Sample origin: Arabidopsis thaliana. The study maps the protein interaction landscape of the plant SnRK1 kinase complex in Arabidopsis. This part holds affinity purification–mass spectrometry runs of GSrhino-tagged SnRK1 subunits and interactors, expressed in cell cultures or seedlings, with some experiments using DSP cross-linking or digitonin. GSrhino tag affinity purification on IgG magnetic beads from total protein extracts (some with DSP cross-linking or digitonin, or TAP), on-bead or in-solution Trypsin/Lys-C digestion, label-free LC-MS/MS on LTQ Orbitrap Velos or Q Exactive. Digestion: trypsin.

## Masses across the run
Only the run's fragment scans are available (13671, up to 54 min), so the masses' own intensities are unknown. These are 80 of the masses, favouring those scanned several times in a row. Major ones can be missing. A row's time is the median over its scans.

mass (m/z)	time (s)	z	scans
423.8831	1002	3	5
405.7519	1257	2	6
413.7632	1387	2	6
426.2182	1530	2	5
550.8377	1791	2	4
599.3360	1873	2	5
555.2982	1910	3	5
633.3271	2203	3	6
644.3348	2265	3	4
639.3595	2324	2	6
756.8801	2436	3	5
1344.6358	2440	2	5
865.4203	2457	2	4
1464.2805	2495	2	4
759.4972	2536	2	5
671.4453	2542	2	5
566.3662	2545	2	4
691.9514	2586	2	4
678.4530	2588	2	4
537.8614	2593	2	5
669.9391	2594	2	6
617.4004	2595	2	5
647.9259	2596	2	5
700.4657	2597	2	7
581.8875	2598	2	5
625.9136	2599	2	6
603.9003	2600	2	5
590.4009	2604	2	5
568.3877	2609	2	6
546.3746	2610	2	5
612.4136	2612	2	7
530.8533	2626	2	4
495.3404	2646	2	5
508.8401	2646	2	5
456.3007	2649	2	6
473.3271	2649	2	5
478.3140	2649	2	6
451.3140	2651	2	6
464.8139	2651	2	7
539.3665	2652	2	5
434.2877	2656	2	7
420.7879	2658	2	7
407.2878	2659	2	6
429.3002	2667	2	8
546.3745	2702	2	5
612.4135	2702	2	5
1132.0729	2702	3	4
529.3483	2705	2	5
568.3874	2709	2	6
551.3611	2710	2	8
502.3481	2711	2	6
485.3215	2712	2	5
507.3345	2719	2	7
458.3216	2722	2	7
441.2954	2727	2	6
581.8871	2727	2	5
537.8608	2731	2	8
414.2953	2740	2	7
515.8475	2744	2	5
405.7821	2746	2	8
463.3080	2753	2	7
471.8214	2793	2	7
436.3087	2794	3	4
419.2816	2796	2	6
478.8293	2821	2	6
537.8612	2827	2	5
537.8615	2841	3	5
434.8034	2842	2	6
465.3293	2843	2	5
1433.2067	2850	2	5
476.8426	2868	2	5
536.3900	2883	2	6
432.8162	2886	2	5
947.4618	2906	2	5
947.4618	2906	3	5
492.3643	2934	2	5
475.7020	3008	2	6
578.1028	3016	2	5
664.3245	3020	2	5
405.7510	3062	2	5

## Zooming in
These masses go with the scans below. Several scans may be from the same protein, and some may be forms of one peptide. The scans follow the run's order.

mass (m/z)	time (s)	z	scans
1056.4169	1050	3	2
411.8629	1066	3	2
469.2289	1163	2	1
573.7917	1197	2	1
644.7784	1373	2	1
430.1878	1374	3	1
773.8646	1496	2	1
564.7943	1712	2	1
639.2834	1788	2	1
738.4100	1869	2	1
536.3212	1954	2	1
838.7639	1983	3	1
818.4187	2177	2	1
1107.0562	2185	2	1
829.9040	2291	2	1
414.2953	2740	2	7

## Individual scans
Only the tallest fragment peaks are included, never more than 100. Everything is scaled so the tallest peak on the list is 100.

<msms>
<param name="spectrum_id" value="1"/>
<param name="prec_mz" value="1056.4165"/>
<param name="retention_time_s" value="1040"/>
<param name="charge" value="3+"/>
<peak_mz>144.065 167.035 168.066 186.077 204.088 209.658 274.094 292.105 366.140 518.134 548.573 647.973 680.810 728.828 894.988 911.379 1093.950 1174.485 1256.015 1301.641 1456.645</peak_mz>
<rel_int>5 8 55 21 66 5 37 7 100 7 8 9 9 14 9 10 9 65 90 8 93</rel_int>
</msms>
Peak labels: no ion series assigned
Suggested sequence: no confident match

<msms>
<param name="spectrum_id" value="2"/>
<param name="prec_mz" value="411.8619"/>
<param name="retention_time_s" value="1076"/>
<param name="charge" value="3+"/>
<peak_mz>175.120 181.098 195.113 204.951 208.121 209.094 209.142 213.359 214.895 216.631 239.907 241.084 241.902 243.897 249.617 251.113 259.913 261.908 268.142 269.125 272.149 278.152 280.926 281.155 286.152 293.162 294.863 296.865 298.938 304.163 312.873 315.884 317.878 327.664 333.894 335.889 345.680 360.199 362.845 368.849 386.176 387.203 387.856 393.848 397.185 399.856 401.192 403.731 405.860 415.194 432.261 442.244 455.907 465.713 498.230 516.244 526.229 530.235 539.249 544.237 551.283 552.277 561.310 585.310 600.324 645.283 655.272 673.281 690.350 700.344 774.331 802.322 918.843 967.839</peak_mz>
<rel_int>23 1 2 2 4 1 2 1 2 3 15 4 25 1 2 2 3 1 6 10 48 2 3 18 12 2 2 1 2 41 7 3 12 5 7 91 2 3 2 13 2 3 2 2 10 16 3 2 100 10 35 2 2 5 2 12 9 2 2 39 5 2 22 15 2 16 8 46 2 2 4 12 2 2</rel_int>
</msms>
Peak labels:
m/z 175.120: y1
m/z 304.163: y2
m/z 432.261: y3
m/z 216.631: y3++
m/z 281.155: y4++
m/z 690.350: y5
m/z 345.680: y5++
m/z 368.849: y8+++
m/z 286.152: b2
m/z 415.194: b3
m/z 544.237: b4
m/z 673.281: b5
m/z 802.322: b6
m/z 465.713: b7++
m/z 530.235: b8++
m/z 208.121: y3-NH3++
m/z 272.149: y4-H2O++
m/z 401.192: y6-H2O++
m/z 268.142: b2-H2O
m/z 269.125: b2-NH3
m/z 397.185: b3-H2O
m/z 526.229: b4-H2O
m/z 655.272: b5-H2O
m/z 387.203: a3
m/z 516.244: a4
m/z 645.283: a5
m/z 774.331: a6
m/z 405.860: p-H2O+++
Suggested sequence: EREEEEKER
Assignment confidence: fairly high, 90%

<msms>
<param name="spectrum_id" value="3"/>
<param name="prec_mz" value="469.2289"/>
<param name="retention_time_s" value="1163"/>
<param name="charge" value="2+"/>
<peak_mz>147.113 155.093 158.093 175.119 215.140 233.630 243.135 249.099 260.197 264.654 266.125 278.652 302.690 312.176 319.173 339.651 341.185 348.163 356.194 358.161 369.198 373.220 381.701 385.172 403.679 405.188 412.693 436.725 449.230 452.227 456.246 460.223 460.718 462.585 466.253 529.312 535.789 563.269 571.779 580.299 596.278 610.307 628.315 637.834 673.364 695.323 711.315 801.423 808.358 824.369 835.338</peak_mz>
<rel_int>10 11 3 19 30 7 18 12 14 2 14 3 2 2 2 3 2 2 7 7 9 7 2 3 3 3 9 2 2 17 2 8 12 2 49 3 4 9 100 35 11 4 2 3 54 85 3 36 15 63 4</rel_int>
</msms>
Peak labels:
m/z 175.119: y1
m/z 312.176: y2
m/z 369.198: y3
m/z 466.253: y4
m/z 233.630: y4++
m/z 580.299: y5
m/z 695.323: y6
m/z 348.163: y6++
m/z 824.369: y7
m/z 412.693: y7++
m/z 243.135: b2
m/z 358.161: b3
m/z 158.093: y1-NH3
m/z 449.230: y4-NH3
m/z 563.269: y5-NH3
m/z 339.651: y6-NH3++
m/z 403.679: y7-H2O++
m/z 215.140: a2
m/z 460.223: p-H2O++
m/z 460.718: p-NH3++
Suggested sequence: IEDNPGHR
Assignment confidence: high, 99%

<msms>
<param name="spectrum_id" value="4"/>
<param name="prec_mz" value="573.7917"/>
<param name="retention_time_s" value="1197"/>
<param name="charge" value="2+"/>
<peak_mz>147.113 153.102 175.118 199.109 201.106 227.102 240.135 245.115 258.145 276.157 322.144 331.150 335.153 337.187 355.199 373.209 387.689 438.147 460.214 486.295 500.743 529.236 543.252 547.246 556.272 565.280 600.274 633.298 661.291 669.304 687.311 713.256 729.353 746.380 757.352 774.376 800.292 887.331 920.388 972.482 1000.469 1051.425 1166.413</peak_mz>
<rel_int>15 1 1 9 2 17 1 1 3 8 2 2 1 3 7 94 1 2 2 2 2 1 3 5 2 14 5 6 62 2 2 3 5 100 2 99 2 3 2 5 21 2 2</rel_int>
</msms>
Peak labels:
m/z 147.113: y1
m/z 276.157: y2
m/z 373.209: y3
m/z 486.295: y4
m/z 460.214: b4
m/z 547.246: b5
m/z 661.291: b6
m/z 331.150: b6++
m/z 774.376: b7
m/z 387.689: b7++
m/z 1000.469: b9
m/z 500.743: b9++
m/z 258.145: y2-H2O
m/z 355.199: y3-H2O
m/z 529.236: b5-H2O
m/z 322.144: b6-H2O++
m/z 757.352: b7-NH3
m/z 633.298: a6
m/z 746.380: a7
m/z 972.482: a9
m/z 565.280: p-NH3++
m/z 199.109: int(PE-CO)
m/z 227.102: int(PE)
Suggested sequence: RESSSNIPEK
Assignment confidence: high, 99%

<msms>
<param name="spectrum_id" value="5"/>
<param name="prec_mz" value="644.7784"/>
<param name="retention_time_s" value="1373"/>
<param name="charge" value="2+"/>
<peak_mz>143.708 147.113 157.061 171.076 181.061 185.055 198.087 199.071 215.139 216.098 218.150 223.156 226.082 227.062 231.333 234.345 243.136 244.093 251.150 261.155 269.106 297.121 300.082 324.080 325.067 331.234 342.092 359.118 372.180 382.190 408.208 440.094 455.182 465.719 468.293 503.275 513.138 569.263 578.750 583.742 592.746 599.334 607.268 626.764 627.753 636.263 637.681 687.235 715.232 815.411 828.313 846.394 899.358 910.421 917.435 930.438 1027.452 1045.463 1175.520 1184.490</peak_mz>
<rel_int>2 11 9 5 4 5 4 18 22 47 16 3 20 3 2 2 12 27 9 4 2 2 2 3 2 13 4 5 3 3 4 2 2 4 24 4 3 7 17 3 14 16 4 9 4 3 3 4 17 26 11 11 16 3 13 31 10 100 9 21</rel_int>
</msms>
Peak labels:
m/z 147.113: y1
m/z 218.150: y2
m/z 331.234: y3
m/z 468.293: y4
m/z 599.334: y5
m/z 815.411: y7
m/z 408.208: y7++
m/z 930.438: y8
m/z 465.719: y8++
m/z 1045.463: y9
m/z 244.093: b2
m/z 359.118: b3
m/z 1027.452: y9-H2O
m/z 578.750: y10-H2O++
m/z 226.082: b2-H2O
m/z 342.092: b3-NH3
m/z 216.098: a2
m/z 636.263: p-NH3++
m/z 223.156: int(HL-CO)
m/z 251.150: int(HL)
m/z 269.106: int(MH)
m/z 382.190: int(MHL)
Suggested sequence: NEDDTDMHLAK
Assignment confidence: high, 99%

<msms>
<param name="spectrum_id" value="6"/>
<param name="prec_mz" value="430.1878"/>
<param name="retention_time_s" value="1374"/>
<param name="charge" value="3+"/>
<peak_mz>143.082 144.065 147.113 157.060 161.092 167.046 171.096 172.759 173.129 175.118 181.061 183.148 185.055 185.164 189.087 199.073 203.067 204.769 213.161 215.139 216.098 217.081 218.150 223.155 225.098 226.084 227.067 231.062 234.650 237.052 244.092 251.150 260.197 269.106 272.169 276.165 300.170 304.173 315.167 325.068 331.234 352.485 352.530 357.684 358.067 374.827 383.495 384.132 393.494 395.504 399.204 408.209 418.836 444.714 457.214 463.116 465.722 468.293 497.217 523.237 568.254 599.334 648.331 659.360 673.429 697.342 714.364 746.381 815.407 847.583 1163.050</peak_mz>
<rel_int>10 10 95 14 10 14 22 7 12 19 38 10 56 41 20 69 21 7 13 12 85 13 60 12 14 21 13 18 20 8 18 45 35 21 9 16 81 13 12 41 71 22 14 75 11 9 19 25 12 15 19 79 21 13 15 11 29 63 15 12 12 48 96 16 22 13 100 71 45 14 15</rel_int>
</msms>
Same neutral mass as scan 5, in a different charge state and at about the same time. Recurring here: that scan's y1, y2, y3, y4, y5, y7, y7++ and y8++.
Peak labels:
m/z 147.113: y1
m/z 218.150: y2
m/z 331.234: y3
m/z 468.293: y4
m/z 234.650: y4++
m/z 599.334: y5
m/z 300.170: y5++
m/z 714.364: y6
m/z 357.684: y6++
m/z 815.407: y7
m/z 408.209: y7++
m/z 465.722: y8++
m/z 523.237: y9++
m/z 244.092: b2
m/z 697.342: y6-NH3
m/z 399.204: y7-H2O++
m/z 457.214: y8-NH3++
m/z 226.084: b2-H2O
m/z 227.067: b2-NH3
m/z 216.098: a2
m/z 189.087: int(DT-CO)
m/z 199.073: int(DT-H2O)
m/z 203.067: int(DD-CO)
m/z 217.081: int(DT)
m/z 223.155: int(HL-CO)
m/z 231.062: int(DD)
m/z 251.150: int(HL)
m/z 269.106: int(MH)
m/z 384.132: int(DMH)
m/z 497.217: int(DMHL)
Suggested sequence: NEDDTDMHLAK
Assignment confidence: high, 99%

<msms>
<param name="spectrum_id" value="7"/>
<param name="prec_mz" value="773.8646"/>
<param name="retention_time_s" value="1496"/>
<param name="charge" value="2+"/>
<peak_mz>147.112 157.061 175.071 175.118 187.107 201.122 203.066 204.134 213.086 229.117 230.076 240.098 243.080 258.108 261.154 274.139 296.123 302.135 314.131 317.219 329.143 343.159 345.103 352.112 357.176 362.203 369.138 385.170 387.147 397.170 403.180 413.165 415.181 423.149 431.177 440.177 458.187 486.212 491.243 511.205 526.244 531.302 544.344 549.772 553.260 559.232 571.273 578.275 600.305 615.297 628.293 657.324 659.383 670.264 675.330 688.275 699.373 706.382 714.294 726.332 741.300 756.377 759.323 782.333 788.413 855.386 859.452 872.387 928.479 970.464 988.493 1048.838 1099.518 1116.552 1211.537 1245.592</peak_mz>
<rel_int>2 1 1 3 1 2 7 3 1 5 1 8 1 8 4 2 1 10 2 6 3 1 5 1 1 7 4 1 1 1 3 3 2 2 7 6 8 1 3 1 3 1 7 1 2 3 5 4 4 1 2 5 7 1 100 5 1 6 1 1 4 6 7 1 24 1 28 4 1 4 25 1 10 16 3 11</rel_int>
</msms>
Peak labels:
m/z 147.112: y1
m/z 261.154: y2
m/z 362.203: y3
m/z 491.243: y4
m/z 578.275: y5
m/z 675.330: y6
m/z 788.413: y7
m/z 859.452: y8
m/z 988.493: y9
m/z 1116.552: y10
m/z 1245.592: y11
m/z 203.066: b2
m/z 302.135: b3
m/z 431.177: b4
m/z 559.232: b5
m/z 688.275: b6
m/z 759.323: b7
m/z 872.387: b8
m/z 657.324: y6-H2O
m/z 1099.518: y10-NH3
m/z 549.772: y10-H2O++
m/z 413.165: b4-H2O
m/z 670.264: b6-H2O
m/z 741.300: b7-H2O
m/z 855.386: b8-NH3
m/z 175.071: a2
m/z 274.139: a3
m/z 403.180: a4
m/z 201.122: int(VE-CO)
m/z 229.117: int(VE)
m/z 240.098: int(EQ-H2O)
m/z 258.108: int(EQ)
m/z 329.143: int(QEA)
m/z 357.176: int(VEQ)
m/z 369.138: int(EQE-H2O)
m/z 387.147: int(EQE)
m/z 415.181: int(PSET)
m/z 458.187: int(EQEA)
Suggested sequence: SDVEQEALPSETNK
Assignment confidence: high, 99%

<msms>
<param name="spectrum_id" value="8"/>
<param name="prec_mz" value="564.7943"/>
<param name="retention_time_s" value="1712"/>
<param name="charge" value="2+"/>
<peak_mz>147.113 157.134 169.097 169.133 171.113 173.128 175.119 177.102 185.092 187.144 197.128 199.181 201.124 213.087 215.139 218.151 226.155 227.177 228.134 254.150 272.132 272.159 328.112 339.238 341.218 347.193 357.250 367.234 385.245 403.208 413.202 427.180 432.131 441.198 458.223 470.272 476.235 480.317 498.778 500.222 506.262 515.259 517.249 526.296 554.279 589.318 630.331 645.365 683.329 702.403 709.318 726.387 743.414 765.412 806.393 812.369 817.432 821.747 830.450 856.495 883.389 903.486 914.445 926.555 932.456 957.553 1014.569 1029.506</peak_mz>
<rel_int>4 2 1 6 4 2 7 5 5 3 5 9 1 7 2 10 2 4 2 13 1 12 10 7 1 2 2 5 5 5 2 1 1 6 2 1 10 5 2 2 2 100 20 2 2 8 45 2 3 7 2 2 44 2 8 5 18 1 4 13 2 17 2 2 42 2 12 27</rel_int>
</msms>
Peak labels:
m/z 147.113: y1
m/z 218.151: y2
m/z 347.193: y3
m/z 476.235: y4
m/z 589.318: y5
m/z 702.403: y6
m/z 817.432: y7
m/z 932.456: y8
m/z 1029.506: y9
m/z 515.259: y9++
m/z 197.128: b2
m/z 427.180: b4
m/z 201.124: y2-NH3
m/z 458.223: y4-H2O
m/z 914.445: y8-H2O
m/z 169.133: a2
m/z 185.092: int(PD-CO)
m/z 199.181: int(LL-CO)
m/z 213.087: int(PD)
m/z 227.177: int(LL)
m/z 328.112: int(PDD)
m/z 441.198: int(PDDL)
m/z 554.279: int(PDDLL)
Suggested sequence: VPDDLLEEAK
Assignment confidence: high, 99%

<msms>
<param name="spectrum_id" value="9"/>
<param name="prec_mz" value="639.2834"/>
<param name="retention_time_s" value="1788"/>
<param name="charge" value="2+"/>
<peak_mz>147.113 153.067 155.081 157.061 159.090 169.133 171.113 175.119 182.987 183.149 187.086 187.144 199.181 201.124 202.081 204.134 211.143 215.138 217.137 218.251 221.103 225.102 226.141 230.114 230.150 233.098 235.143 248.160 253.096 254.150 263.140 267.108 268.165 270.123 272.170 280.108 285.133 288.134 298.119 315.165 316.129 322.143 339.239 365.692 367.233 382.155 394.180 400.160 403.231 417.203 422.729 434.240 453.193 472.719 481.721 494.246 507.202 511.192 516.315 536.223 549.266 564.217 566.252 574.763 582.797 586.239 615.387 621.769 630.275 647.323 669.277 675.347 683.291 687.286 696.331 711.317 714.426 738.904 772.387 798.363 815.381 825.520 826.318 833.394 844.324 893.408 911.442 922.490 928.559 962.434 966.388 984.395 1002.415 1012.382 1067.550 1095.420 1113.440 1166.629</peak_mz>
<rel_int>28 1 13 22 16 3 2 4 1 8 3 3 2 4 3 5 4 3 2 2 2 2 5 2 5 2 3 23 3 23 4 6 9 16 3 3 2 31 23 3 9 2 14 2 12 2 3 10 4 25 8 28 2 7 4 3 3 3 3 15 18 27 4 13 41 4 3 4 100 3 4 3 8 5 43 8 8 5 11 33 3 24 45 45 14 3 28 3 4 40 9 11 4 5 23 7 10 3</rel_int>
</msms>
Peak labels:
m/z 147.113: y1
m/z 248.160: y2
m/z 434.240: y3
m/z 549.266: y4
m/z 696.331: y5
m/z 833.394: y6
m/z 417.203: y6++
m/z 962.434: y7
m/z 481.721: y7++
m/z 574.763: y8++
m/z 316.129: b2
m/z 844.324: b6
m/z 230.150: y2-H2O
m/z 815.381: y6-H2O
m/z 472.719: y7-H2O++
m/z 566.252: y8-NH3++
m/z 298.119: b2-H2O
m/z 564.217: b4-H2O
m/z 826.318: b6-H2O
m/z 1113.440: b8-H2O
m/z 288.134: a2
m/z 630.275: p-H2O++
m/z 267.108: int(EH)
m/z 285.133: int(HF)
m/z 400.160: int(HFD)
m/z 586.239: int(HFDW)
m/z 159.090: Imm-W
Suggested sequence: EWEHFDWTK
Assignment confidence: high, 99%

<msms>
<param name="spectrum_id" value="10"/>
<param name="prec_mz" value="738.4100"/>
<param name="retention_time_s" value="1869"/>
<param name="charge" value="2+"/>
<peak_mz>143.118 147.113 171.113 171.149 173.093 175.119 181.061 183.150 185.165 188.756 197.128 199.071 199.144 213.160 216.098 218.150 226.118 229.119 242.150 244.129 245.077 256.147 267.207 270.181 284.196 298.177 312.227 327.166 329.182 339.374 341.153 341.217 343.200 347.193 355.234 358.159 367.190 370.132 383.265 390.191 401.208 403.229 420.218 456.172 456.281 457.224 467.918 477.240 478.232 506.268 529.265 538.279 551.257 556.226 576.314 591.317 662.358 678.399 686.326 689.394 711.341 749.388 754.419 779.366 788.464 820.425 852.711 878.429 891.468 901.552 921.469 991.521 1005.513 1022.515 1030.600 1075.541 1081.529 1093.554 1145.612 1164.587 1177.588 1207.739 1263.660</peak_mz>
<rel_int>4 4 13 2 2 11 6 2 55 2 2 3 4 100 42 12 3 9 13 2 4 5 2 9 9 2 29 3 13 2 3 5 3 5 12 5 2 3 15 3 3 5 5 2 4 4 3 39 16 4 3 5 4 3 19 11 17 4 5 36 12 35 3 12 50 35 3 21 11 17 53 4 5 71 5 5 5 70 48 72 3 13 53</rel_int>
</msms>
Peak labels:
m/z 147.113: y1
m/z 218.150: y2
m/z 347.193: y3
m/z 478.232: y4
m/z 591.317: y5
m/z 662.358: y6
m/z 749.388: y7
m/z 820.425: y8
m/z 921.469: y9
m/z 1022.515: y10
m/z 1093.554: y11
m/z 1164.587: y12
m/z 1263.660: y13
m/z 213.160: b2
m/z 312.227: b3
m/z 383.265: b4
m/z 329.182: y3-H2O
m/z 1075.541: y11-H2O
m/z 538.279: y11-H2O++
m/z 185.165: a2
m/z 143.118: int(VA-CO)
m/z 171.113: int(VA)
m/z 171.149: int(VV-CO)
m/z 173.093: int(AT)
m/z 199.144: int(VV)
m/z 226.118: int(AAT-H2O)
m/z 242.150: int(VAA)
m/z 244.129: int(AAT)
m/z 270.181: int(VVA)
m/z 341.217: int(VVAA)
m/z 343.200: int(VAAT)
Suggested sequence: LVVAATTASALMEAK
Assignment confidence: high, 99%

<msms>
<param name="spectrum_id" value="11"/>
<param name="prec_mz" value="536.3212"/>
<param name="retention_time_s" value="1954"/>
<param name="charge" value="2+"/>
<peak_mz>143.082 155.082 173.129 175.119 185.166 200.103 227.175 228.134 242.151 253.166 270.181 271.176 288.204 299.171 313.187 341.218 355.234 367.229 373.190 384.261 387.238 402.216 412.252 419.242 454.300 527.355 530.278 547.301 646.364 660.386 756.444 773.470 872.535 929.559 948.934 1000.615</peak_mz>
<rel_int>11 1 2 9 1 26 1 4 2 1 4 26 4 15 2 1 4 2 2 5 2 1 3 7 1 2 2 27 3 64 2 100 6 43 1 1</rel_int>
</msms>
Peak labels:
m/z 175.119: y1
m/z 288.204: y2
m/z 419.242: y3
m/z 547.301: y4
m/z 660.386: y5
m/z 773.470: y6
m/z 387.238: y6++
m/z 872.535: y7
m/z 929.559: y8
m/z 143.082: b2
m/z 200.103: b3
m/z 299.171: b4
m/z 412.252: b5
m/z 271.176: y2-NH3
m/z 402.216: y3-NH3
m/z 530.278: y4-NH3
m/z 756.444: y6-NH3
m/z 384.261: a5
m/z 227.175: int(IL)
m/z 228.134: int(AGV)
m/z 242.151: int(LQ)
m/z 270.181: int(GVI)
m/z 341.218: int(AGVI)
m/z 355.234: int(ILQ)
m/z 373.190: int(LQM)
m/z 454.300: int(VILQ)
Suggested sequence: AAGVILQMIR
Assignment confidence: high, 99%

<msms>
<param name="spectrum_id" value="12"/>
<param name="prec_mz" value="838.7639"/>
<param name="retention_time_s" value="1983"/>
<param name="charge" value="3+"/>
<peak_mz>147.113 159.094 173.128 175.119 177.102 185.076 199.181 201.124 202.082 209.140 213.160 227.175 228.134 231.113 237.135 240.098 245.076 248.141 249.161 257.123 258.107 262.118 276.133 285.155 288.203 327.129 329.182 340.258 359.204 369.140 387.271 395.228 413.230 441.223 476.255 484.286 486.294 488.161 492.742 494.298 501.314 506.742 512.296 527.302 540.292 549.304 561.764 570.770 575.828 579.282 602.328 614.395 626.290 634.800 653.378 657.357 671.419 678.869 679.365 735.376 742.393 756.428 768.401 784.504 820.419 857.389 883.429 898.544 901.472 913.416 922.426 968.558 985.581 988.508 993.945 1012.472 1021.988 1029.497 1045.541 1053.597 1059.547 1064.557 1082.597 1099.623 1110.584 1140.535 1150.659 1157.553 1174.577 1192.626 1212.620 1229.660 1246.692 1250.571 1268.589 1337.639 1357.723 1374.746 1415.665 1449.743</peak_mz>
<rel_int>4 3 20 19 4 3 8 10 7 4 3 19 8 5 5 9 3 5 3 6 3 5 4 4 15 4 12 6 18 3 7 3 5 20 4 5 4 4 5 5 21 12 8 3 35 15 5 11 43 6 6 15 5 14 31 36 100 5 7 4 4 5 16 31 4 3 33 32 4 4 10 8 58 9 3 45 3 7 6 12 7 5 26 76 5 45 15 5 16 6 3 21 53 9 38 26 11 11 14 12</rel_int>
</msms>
Peak labels:
m/z 175.119: y1
m/z 288.203: y2
m/z 387.271: y3
m/z 501.314: y4
m/z 614.395: y5
m/z 671.419: y6
m/z 784.504: y7
m/z 898.544: y8
m/z 985.581: y9
m/z 1099.623: y10
m/z 1246.692: y11
m/z 1374.746: y12
m/z 441.223: b4
m/z 540.292: b5
m/z 653.378: b6
m/z 768.401: b7
m/z 883.429: b8
m/z 1012.472: b9
m/z 506.742: b9++
m/z 1140.535: b10
m/z 570.770: b10++
m/z 1268.589: b11
m/z 634.800: b11++
m/z 1415.665: b12
m/z 922.426: b16++
m/z 484.286: y4-NH3
m/z 968.558: y9-NH3
m/z 1082.597: y10-NH3
m/z 1229.660: y11-NH3
m/z 1357.723: y12-NH3
m/z 678.869: y12-H2O++
m/z 679.365: y12-NH3++
m/z 561.764: b10-H2O++
m/z 1250.571: b11-H2O
m/z 626.290: b11-NH3++
m/z 857.389: b15-NH3++
m/z 913.416: b16-H2O++
m/z 177.102: a2
m/z 413.230: a4
m/z 512.296: a5
m/z 202.082: int(NS)
m/z 209.140: int(VH-CO)
m/z 213.160: int(VI)
m/z 228.134: int(NL)
m/z 237.135: int(VH)
m/z 240.098: int(EQ-H2O)
m/z 245.076: int(DE)
m/z 248.141: int(QF-CO)
m/z 257.123: int(QQ)
m/z 258.107: int(EQ)
m/z 262.118: int(FN)
m/z 276.133: int(QF)
m/z 285.155: int(NLG)
m/z 488.161: int(DDEQ)
Suggested sequence: GFVHVIDDEQQFNSNLGLNVIR
Assignment confidence: high, 99%

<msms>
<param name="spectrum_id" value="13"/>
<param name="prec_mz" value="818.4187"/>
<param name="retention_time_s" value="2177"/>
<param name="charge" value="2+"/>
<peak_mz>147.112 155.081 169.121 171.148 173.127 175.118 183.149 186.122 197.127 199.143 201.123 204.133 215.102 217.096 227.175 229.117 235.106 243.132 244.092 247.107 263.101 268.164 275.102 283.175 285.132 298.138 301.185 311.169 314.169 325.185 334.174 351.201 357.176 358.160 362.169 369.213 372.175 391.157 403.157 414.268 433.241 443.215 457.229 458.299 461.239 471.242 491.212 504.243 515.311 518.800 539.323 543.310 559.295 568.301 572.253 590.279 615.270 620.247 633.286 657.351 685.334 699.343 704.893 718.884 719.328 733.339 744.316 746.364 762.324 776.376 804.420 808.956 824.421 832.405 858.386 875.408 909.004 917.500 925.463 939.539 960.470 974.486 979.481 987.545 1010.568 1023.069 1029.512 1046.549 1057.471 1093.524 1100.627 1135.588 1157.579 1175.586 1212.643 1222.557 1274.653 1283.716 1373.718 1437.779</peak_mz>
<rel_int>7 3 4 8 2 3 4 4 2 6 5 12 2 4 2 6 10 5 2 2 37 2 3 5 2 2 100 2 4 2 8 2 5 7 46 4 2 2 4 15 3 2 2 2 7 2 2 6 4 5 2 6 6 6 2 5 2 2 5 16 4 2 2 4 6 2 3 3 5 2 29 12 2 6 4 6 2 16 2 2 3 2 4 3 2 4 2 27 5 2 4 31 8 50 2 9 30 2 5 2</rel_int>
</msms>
Peak labels:
m/z 147.112: y1
m/z 204.133: y2
m/z 301.185: y3
m/z 414.268: y4
m/z 543.310: y5
m/z 657.351: y6
m/z 804.420: y7
m/z 917.500: y8
m/z 1046.549: y9
m/z 1175.586: y10
m/z 1274.653: y11
m/z 1373.718: y12
m/z 263.101: b2
m/z 362.169: b3
m/z 461.239: b4
m/z 590.279: b5
m/z 719.328: b6
m/z 832.405: b7
m/z 979.481: b8
m/z 1093.524: b9
m/z 1222.557: b10
m/z 186.122: y2-H2O
m/z 283.175: y3-H2O
m/z 1029.512: y9-NH3
m/z 1157.579: y10-H2O
m/z 235.106: a2
m/z 334.174: a3
m/z 433.241: a4
m/z 155.081: int(PG)
m/z 171.148: int(VV-CO)
m/z 199.143: int(VV)
m/z 201.123: int(VE-CO)
m/z 215.102: int(DV)
m/z 229.117: int(VE)
m/z 243.132: int(EL)
m/z 244.092: int(NE)
m/z 268.164: int(LPG)
m/z 314.169: int(DVV)
m/z 357.176: int(NEL)
m/z 358.160: int(VEE)
m/z 372.175: int(EEL)
m/z 391.157: int(FNE)
m/z 443.215: int(DVVE)
m/z 457.229: int(VVEE)
m/z 471.242: int(VEEL)
m/z 504.243: int(ELFN)
Suggested sequence: FDVVEELFNELPGK
Assignment confidence: high, 99%

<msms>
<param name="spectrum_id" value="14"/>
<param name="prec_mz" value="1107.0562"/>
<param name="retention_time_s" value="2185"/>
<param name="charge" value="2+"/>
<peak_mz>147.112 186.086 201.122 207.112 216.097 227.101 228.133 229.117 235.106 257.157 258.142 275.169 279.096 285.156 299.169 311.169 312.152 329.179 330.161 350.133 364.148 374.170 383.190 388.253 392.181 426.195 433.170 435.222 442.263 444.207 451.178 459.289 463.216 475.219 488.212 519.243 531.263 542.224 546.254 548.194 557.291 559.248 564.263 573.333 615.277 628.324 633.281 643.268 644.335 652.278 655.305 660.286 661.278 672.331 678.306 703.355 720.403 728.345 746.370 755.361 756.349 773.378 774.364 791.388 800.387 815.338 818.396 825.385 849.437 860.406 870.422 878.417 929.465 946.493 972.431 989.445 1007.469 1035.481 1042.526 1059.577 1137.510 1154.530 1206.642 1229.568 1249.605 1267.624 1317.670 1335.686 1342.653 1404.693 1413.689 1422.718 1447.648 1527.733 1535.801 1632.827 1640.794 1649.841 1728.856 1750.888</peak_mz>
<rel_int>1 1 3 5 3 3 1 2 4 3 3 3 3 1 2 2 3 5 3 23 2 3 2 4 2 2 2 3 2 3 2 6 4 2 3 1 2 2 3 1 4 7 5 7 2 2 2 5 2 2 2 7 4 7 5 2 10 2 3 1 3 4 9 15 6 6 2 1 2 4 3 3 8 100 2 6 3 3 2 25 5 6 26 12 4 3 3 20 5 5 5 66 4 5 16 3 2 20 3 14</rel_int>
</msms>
Peak labels:
m/z 147.112: y1
m/z 275.169: y2
m/z 388.253: y3
m/z 459.289: y4
m/z 573.333: y5
m/z 720.403: y6
m/z 849.437: y7
m/z 946.493: y8
m/z 1059.577: y9
m/z 1206.642: y10
m/z 1335.686: y11
m/z 1422.718: y12
m/z 1535.801: y13
m/z 1649.841: y14
m/z 1750.888: y15
m/z 235.106: b2
m/z 350.133: b3
m/z 463.216: b4
m/z 564.263: b5
m/z 678.306: b6
m/z 791.388: b7
m/z 878.417: b8
m/z 1007.469: b9
m/z 1154.530: b10
m/z 1267.624: b11
m/z 257.157: y2-H2O
m/z 258.142: y2-NH3
m/z 442.263: y4-NH3
m/z 929.465: y8-NH3
m/z 1317.670: y11-H2O
m/z 703.355: y12-NH3++
m/z 1632.827: y14-NH3
m/z 546.254: b5-H2O
m/z 661.278: b6-NH3
m/z 773.378: b7-H2O
m/z 774.364: b7-NH3
m/z 860.406: b8-H2O
m/z 989.445: b9-H2O
m/z 1137.510: b10-NH3
m/z 1249.605: b11-H2O
m/z 207.112: a2
m/z 435.222: a4
m/z 186.086: int(NA)
m/z 201.122: int(LS)
m/z 216.097: int(TN)
m/z 227.101: int(PE)
m/z 228.133: int(NL)
m/z 229.117: int(DL)
m/z 279.096: int(YD)
m/z 299.169: int(NAL)
m/z 311.169: int(LTN-H2O)
m/z 312.152: int(DLT-H2O)
m/z 329.179: int(LTN)
m/z 330.161: int(DLT)
m/z 364.148: int(SEF)
m/z 374.170: int(PEF)
m/z 392.181: int(YDL)
m/z 444.207: int(DLTN)
m/z 488.212: int(PEFN)
m/z 559.248: int(PEFNA)
m/z 672.331: int(PEFNAL)
Suggested sequence: AYDLTNLSEFLPEFNALQK
Assignment confidence: high, 99%

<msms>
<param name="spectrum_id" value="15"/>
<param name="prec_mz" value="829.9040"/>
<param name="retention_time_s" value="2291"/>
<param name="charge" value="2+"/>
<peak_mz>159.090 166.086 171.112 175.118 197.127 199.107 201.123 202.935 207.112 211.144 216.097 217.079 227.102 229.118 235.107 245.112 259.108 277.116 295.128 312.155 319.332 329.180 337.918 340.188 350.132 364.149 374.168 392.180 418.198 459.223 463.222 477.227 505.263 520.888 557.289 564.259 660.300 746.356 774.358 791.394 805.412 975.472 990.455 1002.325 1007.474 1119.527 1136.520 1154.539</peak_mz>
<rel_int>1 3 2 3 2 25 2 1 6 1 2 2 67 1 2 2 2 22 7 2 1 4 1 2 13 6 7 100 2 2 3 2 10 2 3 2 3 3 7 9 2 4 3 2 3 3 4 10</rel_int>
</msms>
Against scan 14, this peptide measures about 554.30 Da lighter. Recurring here: scan 14's b2, b3, b4, b5, b7, b9 and b10. Shifted by that mass: scan 14's y7 to 295.128 (y2 here), y8 to 392.180 (y3 here), y9 to 505.263 (y4 here).
Peak labels:
m/z 166.086: y1
m/z 295.128: y2
m/z 392.180: y3
m/z 505.263: y4
m/z 235.107: b2
m/z 350.132: b3
m/z 463.222: b4
m/z 564.259: b5
m/z 791.394: b7
m/z 1007.474: b9
m/z 1154.539: b10
m/z 277.116: y2-H2O
m/z 374.168: y3-H2O
m/z 660.300: b6-H2O
m/z 774.358: b7-NH3
m/z 990.455: b9-NH3
m/z 1136.520: b10-H2O
m/z 207.112: a2
m/z 199.107: int(PE-CO)
m/z 201.123: int(LS)
m/z 211.144: int(LP)
m/z 216.097: int(TN)
m/z 217.079: int(SE)
m/z 227.102: int(PE)
m/z 229.118: int(DL)
m/z 329.180: int(LTN)
m/z 340.188: int(LPE)
m/z 364.149: int(SEF)
Suggested sequence: AYDLTNLSEFLPEF
Assignment confidence: high, 99%

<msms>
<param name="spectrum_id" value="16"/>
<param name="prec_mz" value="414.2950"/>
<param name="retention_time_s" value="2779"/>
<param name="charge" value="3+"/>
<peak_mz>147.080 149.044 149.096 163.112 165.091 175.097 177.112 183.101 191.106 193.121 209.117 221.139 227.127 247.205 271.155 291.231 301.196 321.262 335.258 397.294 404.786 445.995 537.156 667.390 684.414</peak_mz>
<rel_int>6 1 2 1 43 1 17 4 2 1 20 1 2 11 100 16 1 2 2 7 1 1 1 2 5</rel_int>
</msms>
Peak labels: no ion series assigned
Suggested sequence: no peptide assigned

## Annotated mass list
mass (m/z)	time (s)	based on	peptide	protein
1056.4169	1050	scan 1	unassigned	-
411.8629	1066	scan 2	EREEEEKER	MGN6.19
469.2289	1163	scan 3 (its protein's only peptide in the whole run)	IEDNPGHR	hypothetical protein (A0A7G2EXP0) (rests on one peptide)
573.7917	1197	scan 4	RESSSNIPEK	F14G9.10
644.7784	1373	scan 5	NEDDTDMHLAK	F14G9.10
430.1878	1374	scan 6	NEDDTDMHLAK	F14G9.10
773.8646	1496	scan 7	SDVEQEALPSETNK	F14G9.10
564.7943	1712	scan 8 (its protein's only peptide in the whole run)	VPDDLLEEAK	PAG1 (rests on one peptide)
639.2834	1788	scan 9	EWEHFDWTK	F14G9.10
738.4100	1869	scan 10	LVVAATTASALMEAK	hypothetical protein (A0A7G2ECG8)
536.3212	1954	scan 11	AAGVILQMIR	RuvB-like helicase (A0A654GEZ2)
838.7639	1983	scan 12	GFVHVIDDEQQFNSNLGLNVIR	F14G9.10
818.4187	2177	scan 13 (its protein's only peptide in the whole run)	FDVVEELFNELPGK	At1g55890 (rests on one peptide)
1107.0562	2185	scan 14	AYDLTNLSEFLPEFNALQK	hypothetical protein (A0A178VZL7)
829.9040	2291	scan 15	AYDLTNLSEFLPEF	hypothetical protein (A0A178VZL7)
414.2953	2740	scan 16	likely an ethoxylated polymer, one of a series 44.026 Da apart in neutral mass	-

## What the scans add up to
- Scans 4, 5, 6, 7, 9 and 12: 5 peptides of Uncharacterized protein F14G9.10 (F14G9.10, Q9C7K4). These scans cover residues 430-443, 520-530, 562-571, 743-764 and 796-804 of its 807 residues.
- Scans 14 and 15: 2 peptides of hypothetical protein (At2g01640, A0A178VZL7). These scans cover residues 56-74 of its 156 residues.